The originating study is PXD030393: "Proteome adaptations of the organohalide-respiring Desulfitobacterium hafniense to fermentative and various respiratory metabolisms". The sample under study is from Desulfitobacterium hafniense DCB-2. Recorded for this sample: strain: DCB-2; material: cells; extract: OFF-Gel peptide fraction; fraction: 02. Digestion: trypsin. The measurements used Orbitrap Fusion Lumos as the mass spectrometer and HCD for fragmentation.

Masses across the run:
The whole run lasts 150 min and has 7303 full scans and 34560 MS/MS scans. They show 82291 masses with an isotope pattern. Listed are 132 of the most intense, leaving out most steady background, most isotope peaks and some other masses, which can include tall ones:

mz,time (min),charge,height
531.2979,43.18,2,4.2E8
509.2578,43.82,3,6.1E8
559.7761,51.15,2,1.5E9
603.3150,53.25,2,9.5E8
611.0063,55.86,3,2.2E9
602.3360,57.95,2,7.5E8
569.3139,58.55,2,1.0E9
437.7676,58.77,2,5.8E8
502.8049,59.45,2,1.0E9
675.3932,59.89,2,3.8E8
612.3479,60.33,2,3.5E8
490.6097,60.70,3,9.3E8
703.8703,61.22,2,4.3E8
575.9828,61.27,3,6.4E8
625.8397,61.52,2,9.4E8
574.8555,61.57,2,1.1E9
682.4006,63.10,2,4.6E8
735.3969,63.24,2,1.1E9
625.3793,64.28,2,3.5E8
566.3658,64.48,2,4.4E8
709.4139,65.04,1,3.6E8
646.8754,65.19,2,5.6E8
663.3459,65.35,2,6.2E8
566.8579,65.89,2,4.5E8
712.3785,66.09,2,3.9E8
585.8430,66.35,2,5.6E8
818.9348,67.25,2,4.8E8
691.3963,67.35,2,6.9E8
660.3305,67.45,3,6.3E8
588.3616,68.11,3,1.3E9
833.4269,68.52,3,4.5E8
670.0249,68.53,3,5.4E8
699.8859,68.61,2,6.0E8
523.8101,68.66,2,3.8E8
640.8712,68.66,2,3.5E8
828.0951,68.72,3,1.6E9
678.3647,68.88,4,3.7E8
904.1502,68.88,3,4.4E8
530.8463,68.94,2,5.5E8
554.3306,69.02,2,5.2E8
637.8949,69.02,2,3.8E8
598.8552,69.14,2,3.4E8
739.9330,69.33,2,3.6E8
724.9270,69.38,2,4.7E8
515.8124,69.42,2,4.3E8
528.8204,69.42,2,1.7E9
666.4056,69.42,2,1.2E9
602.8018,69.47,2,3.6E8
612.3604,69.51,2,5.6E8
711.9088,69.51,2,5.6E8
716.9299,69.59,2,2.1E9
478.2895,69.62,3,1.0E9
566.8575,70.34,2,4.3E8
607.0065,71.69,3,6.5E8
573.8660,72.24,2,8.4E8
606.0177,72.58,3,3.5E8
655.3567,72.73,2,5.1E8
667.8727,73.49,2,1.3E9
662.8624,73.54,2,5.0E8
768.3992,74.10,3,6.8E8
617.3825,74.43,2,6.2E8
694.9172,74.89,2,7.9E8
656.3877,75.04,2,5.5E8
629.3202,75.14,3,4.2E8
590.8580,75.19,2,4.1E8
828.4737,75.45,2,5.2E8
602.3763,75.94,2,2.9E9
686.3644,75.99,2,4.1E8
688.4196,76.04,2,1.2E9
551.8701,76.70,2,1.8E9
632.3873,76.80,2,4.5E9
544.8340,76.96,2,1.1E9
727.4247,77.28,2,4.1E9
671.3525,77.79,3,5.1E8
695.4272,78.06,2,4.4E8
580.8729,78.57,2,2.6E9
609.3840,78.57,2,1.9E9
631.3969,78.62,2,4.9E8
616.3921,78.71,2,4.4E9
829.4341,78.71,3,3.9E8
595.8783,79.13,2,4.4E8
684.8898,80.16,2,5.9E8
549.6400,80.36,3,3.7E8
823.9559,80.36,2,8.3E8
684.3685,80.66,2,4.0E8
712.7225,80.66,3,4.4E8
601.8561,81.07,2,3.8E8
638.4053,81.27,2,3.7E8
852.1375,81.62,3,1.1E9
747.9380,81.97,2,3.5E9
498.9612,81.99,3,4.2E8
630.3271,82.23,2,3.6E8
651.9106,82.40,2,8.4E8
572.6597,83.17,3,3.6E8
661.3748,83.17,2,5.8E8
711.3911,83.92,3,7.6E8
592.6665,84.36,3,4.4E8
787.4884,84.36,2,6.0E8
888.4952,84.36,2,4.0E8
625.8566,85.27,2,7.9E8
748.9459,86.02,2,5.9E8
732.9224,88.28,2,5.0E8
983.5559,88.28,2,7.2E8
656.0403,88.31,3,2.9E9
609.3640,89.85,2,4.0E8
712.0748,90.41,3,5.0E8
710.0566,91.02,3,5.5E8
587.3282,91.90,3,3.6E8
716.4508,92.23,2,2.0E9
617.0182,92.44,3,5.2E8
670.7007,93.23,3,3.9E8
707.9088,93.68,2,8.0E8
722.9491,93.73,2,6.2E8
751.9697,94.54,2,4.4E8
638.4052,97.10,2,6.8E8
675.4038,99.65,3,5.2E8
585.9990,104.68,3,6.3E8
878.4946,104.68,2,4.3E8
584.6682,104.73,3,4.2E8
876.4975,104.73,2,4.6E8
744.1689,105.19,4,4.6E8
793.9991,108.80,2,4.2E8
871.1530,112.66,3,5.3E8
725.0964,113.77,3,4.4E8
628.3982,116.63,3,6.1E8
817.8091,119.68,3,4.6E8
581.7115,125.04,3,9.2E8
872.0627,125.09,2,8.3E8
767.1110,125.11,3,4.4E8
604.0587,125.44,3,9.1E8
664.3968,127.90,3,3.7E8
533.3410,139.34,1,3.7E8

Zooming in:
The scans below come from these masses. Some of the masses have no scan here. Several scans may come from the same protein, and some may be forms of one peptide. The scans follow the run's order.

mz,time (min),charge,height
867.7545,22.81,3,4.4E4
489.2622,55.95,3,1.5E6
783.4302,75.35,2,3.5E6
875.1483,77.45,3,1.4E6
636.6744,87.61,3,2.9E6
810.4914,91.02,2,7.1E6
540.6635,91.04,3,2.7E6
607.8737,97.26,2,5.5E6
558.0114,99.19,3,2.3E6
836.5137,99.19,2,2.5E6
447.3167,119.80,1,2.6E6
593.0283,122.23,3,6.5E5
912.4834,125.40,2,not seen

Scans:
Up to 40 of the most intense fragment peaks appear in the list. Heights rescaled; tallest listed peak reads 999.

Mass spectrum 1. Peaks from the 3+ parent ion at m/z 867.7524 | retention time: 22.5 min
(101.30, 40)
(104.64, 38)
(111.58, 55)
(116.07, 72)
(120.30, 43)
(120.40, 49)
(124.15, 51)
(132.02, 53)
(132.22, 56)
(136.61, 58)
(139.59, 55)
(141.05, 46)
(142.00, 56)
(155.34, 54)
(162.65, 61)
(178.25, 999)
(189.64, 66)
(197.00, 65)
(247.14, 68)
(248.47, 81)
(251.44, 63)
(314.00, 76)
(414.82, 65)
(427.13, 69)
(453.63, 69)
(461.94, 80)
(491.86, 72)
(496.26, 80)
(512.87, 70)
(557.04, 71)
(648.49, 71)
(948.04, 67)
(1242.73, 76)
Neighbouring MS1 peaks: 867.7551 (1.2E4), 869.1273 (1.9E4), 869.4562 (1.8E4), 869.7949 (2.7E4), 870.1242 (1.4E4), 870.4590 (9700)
Proposed peptides: unidentified

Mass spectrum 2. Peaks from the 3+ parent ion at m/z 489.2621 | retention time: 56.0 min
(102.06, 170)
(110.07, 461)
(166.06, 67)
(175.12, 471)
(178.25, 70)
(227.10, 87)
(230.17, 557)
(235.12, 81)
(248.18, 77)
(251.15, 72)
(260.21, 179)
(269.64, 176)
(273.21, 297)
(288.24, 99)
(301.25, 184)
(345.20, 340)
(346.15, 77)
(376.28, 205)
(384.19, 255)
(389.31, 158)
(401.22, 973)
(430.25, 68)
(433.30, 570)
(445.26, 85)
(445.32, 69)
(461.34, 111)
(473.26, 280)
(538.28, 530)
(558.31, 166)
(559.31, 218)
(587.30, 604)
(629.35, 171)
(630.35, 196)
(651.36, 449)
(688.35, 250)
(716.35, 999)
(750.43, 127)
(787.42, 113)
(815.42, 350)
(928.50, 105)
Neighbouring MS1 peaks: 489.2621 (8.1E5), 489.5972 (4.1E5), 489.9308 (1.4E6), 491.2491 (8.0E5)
Proposed peptides:
1. [+229.1629]-N[+0.9840]GANEVIHPER (confident, 99%)
Protein: TrkA-N domain protein (Dhaf_1585, B8FPB0)
Matched peaks:
ion	m/z
y1 +R	175.12
y3 +PE	401.22
y4 +H	538.28
y4²⁺	269.64
y5 +I	651.36
y6 +V	750.43
b1 +[+229.1629]-N[+0.9840]	345.20
b3 +GA	473.26
b4 +N	587.30
b5 +E	716.35
b6 +V	815.42
b7 +I	928.50
y3-NH3	384.19
a3	445.26
a5	688.35
a6	787.42
internal PE	227.10
internal HP	235.12
internal IH	251.15
imm E	102.06
imm H	110.07
cleaved tag	230.17

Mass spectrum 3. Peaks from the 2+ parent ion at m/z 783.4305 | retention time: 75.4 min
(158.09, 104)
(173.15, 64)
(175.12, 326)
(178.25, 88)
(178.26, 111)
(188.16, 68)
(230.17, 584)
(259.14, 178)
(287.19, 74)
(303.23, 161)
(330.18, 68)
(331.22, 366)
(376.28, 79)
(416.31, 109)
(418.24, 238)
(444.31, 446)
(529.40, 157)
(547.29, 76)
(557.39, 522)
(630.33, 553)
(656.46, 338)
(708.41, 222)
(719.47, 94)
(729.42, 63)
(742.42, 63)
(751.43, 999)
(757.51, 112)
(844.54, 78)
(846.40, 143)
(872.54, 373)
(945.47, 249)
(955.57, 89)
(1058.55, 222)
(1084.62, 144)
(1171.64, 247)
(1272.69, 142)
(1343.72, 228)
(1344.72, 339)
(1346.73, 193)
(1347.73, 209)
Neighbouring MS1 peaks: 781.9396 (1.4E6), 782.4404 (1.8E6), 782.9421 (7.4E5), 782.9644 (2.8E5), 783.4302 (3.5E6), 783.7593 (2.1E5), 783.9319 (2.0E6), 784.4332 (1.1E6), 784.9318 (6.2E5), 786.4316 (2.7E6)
Proposed peptides:
1. [+229.1629]-TLIVTDM[+15.9949]EAATR (confident, 99%)
Protein: Chromosome partition protein Smc (smc, B8FRR8)
Matched peaks:
ion	m/z
y1 +R	175.12
y4 +AAT	418.24
y5 +E	547.29
b1 +[+229.1629]-T	331.22
b2 +L	444.31
b3 +I	557.39
b4 +V	656.46
b5 +T	757.51
b6 +D	872.54
y1-NH3	158.09
y2-NH3	259.14
y3-NH3	330.18
y6-CH4SO	630.33
y8-CH4SO	846.40
y9-CH4SO	945.47
y10-CH4SO	1058.55
y11-CH4SO	1171.64
b7-CH4SO	955.57
b8-CH4SO	1084.62
b10-H2O	1272.69
a1	303.23
a2	416.31
a3	529.40
a6	844.54
parent-CH4SO²⁺	751.43
cleaved tag	230.17

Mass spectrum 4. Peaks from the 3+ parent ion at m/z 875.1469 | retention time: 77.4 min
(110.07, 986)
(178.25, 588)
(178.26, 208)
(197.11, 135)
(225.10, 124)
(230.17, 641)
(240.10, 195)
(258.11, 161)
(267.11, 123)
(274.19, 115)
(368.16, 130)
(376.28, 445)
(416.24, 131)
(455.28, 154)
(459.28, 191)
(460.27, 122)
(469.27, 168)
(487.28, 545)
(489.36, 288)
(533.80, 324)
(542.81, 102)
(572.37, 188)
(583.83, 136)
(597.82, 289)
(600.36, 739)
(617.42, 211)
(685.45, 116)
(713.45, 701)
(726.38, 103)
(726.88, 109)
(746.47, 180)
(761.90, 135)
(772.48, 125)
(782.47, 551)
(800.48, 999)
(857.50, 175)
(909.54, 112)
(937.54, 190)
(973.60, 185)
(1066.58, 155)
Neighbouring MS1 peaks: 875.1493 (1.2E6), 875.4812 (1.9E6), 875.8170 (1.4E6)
Proposed peptides:
1. [+229.1629]-EGALLSHEQQEAQVQEQLK[+229.1629] (confident, 99%)
Protein: Chromosome partition protein Smc (smc, B8FRR8)
Matched peaks:
ion	m/z
y1 +K[+229.1629]	376.28
y2 +L	489.36
y3 +Q	617.42
y4 +E	746.47
y6 +VQ	973.60
b2 +[+229.1629]-EG	416.24
b3 +A	487.28
b4 +L	600.36
b5 +L	713.45
b6 +S	800.48
b7 +H	937.54
b7²⁺	469.27
b8 +E	1066.58
b8²⁺	533.80
b9²⁺ +Q	597.82
b11²⁺ +QE	726.38
b12²⁺ +A	761.90
y5-NH3	857.50
b6-H2O	782.47
b7-H2O²⁺	460.27
a3	459.28
a4	572.37
a5	685.45
a6	772.48
a7	909.54
internal SH-CO	197.11
internal SH	225.10
internal EQ-H2O	240.10
internal EQ	258.11
internal HE	267.11
imm H	110.07
cleaved tag	230.17
b11²⁺+i	726.88

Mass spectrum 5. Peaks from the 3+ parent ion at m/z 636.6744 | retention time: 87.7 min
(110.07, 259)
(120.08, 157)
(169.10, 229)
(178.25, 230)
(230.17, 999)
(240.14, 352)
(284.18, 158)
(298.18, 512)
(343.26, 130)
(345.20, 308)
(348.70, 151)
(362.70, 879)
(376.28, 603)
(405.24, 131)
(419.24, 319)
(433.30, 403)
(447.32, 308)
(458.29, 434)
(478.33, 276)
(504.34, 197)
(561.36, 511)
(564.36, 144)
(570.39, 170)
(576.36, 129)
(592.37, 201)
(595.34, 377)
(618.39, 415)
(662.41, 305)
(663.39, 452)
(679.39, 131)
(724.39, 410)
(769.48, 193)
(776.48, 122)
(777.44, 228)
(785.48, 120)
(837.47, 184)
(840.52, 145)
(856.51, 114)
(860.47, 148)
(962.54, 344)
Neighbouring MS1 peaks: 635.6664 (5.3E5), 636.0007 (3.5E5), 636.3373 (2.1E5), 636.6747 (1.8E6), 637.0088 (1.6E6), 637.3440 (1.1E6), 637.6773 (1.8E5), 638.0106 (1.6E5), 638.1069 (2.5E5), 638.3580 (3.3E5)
Proposed peptides:
1. [+229.1629]-DIHELFM[+15.9949]DTGAGK[+229.1629] (confident, 99%)
Protein: Chromosome partition protein Smc (smc, B8FRR8)
Matched peaks:
ion	m/z
y1 +K[+229.1629]	376.28
y2 +G	433.30
y3 +A	504.34
y4 +G	561.36
y5 +T	662.41
y6 +D	777.44
b1 +[+229.1629]-D	345.20
b2 +I	458.29
b3 +H	595.34
b3²⁺	298.18
b4 +E	724.39
b4²⁺	362.70
b5 +L	837.47
b5²⁺	419.24
y7-CH4SO	860.47
imm H	110.07
imm F	120.08
cleaved tag	230.17

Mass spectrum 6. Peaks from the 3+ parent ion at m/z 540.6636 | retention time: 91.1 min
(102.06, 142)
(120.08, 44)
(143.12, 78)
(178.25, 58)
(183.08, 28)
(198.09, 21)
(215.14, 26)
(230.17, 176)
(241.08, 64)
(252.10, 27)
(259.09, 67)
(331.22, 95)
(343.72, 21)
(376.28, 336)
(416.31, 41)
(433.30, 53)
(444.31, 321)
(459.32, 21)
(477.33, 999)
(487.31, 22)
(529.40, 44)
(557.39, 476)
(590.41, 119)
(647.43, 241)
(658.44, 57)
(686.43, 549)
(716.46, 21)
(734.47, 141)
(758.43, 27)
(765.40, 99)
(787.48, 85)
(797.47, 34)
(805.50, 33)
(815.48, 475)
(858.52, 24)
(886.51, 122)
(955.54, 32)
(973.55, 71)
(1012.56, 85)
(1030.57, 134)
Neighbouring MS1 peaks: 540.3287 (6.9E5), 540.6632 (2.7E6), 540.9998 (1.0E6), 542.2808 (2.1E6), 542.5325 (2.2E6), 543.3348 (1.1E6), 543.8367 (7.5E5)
Proposed peptides:
1. [+229.1629]-TLIEEASGITK[+229.1629] (confident, 99%)
Protein: Chromosome partition protein Smc (smc, B8FRR8)
Matched peaks:
ion	m/z
y1 +K[+229.1629]	376.28
y2 +T	477.33
y3 +I	590.41
y4 +G	647.43
y5 +S	734.47
y6 +A	805.50
b1 +[+229.1629]-T	331.22
b2 +L	444.31
b3 +I	557.39
b4 +E	686.43
b5 +E	815.48
b6 +A	886.51
b7 +S	973.55
b8 +G	1030.57
y2-H2O	459.32
y5-H2O	716.46
b5-H2O	797.47
b7-H2O	955.54
b8-H2O	1012.56
a2	416.31
a3	529.40
a4	658.44
a5	787.48
a6	858.52
internal IT	215.14
internal EE-H2O	241.08
internal EE	259.09
imm E	102.06
cleaved tag	230.17

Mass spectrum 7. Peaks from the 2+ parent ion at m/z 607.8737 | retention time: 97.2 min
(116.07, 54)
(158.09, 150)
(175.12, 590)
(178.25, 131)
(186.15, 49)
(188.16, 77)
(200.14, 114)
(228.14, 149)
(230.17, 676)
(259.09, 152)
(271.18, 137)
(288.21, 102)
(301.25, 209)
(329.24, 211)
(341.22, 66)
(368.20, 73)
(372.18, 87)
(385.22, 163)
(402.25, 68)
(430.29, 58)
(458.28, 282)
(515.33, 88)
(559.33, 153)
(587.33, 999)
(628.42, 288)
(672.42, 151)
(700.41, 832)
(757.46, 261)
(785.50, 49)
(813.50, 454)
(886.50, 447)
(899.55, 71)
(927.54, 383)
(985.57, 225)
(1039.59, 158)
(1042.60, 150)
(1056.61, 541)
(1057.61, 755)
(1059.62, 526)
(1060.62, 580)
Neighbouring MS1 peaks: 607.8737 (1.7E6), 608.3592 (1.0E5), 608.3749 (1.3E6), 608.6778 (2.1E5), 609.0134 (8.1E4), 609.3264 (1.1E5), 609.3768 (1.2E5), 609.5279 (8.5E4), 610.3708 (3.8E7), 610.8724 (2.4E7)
Proposed peptides:
1. [+229.1629]-VEEILNLR (confident, 99%)
Protein: Chromosome partition protein Smc (smc, B8FRR8)
Matched peaks:
ion	m/z
y1 +R	175.12
y2 +L	288.21
y3 +N	402.25
y4 +L	515.33
y5 +I	628.42
y6 +E	757.46
y7 +E	886.50
b1 +[+229.1629]-V	329.24
b2 +E	458.28
b3 +E	587.33
b4 +I	700.41
b5 +L	813.50
b6 +N	927.54
y1-NH3	158.09
y2-NH3	271.18
y3-NH3	385.22
a1	301.25
a2	430.29
a3	559.33
a4	672.42
a5	785.50
a6	899.55
internal LN-CO	200.14
internal LN	228.14
internal EE	259.09
internal ILN	341.22
internal EEI	372.18
cleaved tag	230.17

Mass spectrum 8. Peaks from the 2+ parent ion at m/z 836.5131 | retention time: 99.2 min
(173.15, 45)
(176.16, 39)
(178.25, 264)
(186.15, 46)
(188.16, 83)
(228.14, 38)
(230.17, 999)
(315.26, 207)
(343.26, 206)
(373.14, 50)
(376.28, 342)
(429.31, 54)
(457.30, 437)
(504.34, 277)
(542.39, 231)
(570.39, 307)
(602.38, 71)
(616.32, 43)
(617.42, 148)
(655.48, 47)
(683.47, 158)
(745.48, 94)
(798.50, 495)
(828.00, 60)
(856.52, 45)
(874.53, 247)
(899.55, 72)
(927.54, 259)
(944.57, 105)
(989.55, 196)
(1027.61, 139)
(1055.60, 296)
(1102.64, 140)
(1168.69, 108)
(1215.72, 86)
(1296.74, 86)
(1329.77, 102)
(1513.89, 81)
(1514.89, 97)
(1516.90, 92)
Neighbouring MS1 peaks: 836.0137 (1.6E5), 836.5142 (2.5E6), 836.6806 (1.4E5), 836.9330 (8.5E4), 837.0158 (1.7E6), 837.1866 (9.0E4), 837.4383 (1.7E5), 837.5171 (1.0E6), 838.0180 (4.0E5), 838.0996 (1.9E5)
Proposed peptides:
1. [+229.1629]-LNLLDEQIQK[+229.1629] (confident, 99%)
Protein: Chromosome partition protein Smc (smc, B8FRR8)
Matched peaks:
ion	m/z
y1 +K[+229.1629]	376.28
y2 +Q	504.34
y3 +I	617.42
y4 +Q	745.48
y5 +E	874.53
y6 +D	989.55
y7 +L	1102.64
y8 +L	1215.72
y9 +N	1329.77
b1 +[+229.1629]-L	343.26
b2 +N	457.30
b3 +L	570.39
b4 +L	683.47
b5 +D	798.50
b6 +E	927.54
b7 +Q	1055.60
b8 +I	1168.69
b9 +Q	1296.74
y5-H2O	856.52
a1	315.26
a2	429.31
a3	542.39
a4	655.48
a6	899.55
a7	1027.61
parent-NH3²⁺	828.00
internal NL	228.14
internal DEQ	373.14
cleaved tag	230.17

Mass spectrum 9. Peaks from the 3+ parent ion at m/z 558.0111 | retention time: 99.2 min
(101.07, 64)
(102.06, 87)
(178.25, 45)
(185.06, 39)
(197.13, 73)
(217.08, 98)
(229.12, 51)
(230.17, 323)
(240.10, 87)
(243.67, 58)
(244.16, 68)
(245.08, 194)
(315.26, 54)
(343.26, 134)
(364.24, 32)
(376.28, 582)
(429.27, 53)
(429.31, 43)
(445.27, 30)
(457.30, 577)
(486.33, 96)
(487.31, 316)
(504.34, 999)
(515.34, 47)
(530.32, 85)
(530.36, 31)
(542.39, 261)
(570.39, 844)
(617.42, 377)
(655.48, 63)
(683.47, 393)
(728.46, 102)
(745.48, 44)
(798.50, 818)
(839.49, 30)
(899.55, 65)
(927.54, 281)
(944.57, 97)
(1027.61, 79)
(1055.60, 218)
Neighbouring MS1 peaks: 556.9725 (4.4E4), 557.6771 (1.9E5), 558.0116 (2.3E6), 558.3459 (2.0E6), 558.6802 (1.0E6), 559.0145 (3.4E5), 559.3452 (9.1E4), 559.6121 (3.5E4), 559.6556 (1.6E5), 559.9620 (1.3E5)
The same neutral mass as scan 8, in a different charge state and at about the same time. The peaks in common include scan 8's b4, b5, b6, b7, y1, y2, y3 and y4.
Proposed peptides:
1. [+229.1629]-LNLLDEQIQK[+229.1629] (confident, 99%)
Protein: Chromosome partition protein Smc (smc, B8FRR8)
Matched peaks:
ion	m/z
y1 +K[+229.1629]	376.28
y2 +Q	504.34
y3 +I	617.42
y4 +Q	745.48
b1 +[+229.1629]-L	343.26
b2 +N	457.30
b3 +L	570.39
b4 +L	683.47
b5 +D	798.50
b6 +E	927.54
b7 +Q	1055.60
y2-H2O	486.33
y2-NH3	487.31
y2-NH3²⁺	244.16
y4-NH3	728.46
a1	315.26
a2	429.31
a3	542.39
a4	655.48
a6	899.55
a7	1027.61
internal DE-CO	217.08
internal LD	229.12
internal DE	245.08
imm Q	101.07
imm E	102.06
cleaved tag	230.17

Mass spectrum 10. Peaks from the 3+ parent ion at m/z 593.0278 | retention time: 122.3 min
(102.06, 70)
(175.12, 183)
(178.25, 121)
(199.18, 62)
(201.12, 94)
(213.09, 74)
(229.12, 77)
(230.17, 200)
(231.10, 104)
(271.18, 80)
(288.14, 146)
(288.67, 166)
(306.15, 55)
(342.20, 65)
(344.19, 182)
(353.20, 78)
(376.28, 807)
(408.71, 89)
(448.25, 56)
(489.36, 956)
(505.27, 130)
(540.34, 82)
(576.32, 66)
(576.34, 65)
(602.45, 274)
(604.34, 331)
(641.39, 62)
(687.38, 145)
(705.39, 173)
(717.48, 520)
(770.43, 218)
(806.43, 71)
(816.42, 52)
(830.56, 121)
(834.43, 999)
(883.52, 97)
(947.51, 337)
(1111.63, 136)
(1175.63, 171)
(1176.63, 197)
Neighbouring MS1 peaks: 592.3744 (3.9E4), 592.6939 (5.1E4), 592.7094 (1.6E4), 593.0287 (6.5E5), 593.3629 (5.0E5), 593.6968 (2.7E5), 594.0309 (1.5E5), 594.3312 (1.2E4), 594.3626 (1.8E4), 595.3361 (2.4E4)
Proposed peptides:
1. [+229.1629]-AM[+15.9949]GVTELLDILK[+229.1629] (confident, 99%)
Protein: ABC transporter related (Dhaf_4558, B8FWR1)
Matched peaks:
ion	m/z
y1 +K[+229.1629]	376.28
y2 +L	489.36
y3 +I	602.45
y4 +D	717.48
y5 +L	830.56
b2 +[+229.1629]-AM[+15.9949]	448.25
b3 +G	505.27
b4 +V	604.34
b5 +T	705.39
b6 +E	834.43
b7 +L	947.51
b9 +LD	1175.63
b4-CH4SO	540.34
b5-CH4SO	641.39
b5-H2O	687.38
b6-CH4SO	770.43
b6-H2O	816.42
b7-CH4SO	883.52
b9-CH4SO	1111.63
a4	576.34
a6	806.43
internal VT	201.12
internal TE-H2O	213.09
internal LD	229.12
internal TE	231.10
internal LLD	342.20
imm E	102.06
cleaved tag	230.17
b9+i	1176.63

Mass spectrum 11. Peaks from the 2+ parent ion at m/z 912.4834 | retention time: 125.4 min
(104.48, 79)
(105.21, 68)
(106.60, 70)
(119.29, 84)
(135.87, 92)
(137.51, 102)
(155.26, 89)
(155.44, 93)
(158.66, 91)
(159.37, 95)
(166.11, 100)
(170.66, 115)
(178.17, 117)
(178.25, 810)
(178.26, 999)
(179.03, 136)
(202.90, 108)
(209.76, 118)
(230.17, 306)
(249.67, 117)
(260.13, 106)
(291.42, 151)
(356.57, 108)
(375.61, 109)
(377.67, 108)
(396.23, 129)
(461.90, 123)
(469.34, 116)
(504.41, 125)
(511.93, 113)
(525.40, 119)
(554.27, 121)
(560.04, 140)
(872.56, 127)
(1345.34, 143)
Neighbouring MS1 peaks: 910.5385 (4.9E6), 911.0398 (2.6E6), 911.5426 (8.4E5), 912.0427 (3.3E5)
Proposed peptides: not identified

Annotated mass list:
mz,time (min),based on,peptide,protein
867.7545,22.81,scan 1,unknown,-
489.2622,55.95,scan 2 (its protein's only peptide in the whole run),[+229.1629]-N[+0.9840]GANEVIHPER,TrkA-N domain protein (B8FPB0) (rests on one peptide)
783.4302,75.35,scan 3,[+229.1629]-TLIVTDM[+15.9949]EAATR,smc
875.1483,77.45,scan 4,[+229.1629]-EGALLSHEQQEAQVQEQLK[+229.1629],smc
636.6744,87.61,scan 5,[+229.1629]-DIHELFM[+15.9949]DTGAGK[+229.1629],smc
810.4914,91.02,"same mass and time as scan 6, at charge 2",[+229.1629]-TLIEEASGITK[+229.1629],smc
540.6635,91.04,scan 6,[+229.1629]-TLIEEASGITK[+229.1629],smc
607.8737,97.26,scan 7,[+229.1629]-VEEILNLR,smc
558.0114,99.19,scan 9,[+229.1629]-LNLLDEQIQK[+229.1629],smc
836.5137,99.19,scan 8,[+229.1629]-LNLLDEQIQK[+229.1629],smc
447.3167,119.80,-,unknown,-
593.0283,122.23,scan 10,[+229.1629]-AM[+15.9949]GVTELLDILK[+229.1629],ABC transporter related (B8FWR1)
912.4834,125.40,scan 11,unknown,-

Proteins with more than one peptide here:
- Scans 3, 4, 5, 6, 7, 8 and 9: 6 peptides of Chromosome partition protein Smc (smc, B8FRR8). These scans cover residues 131-143, 154-161, 167-177, 284-293, 433-451 and 635-646 of its 1198 residues.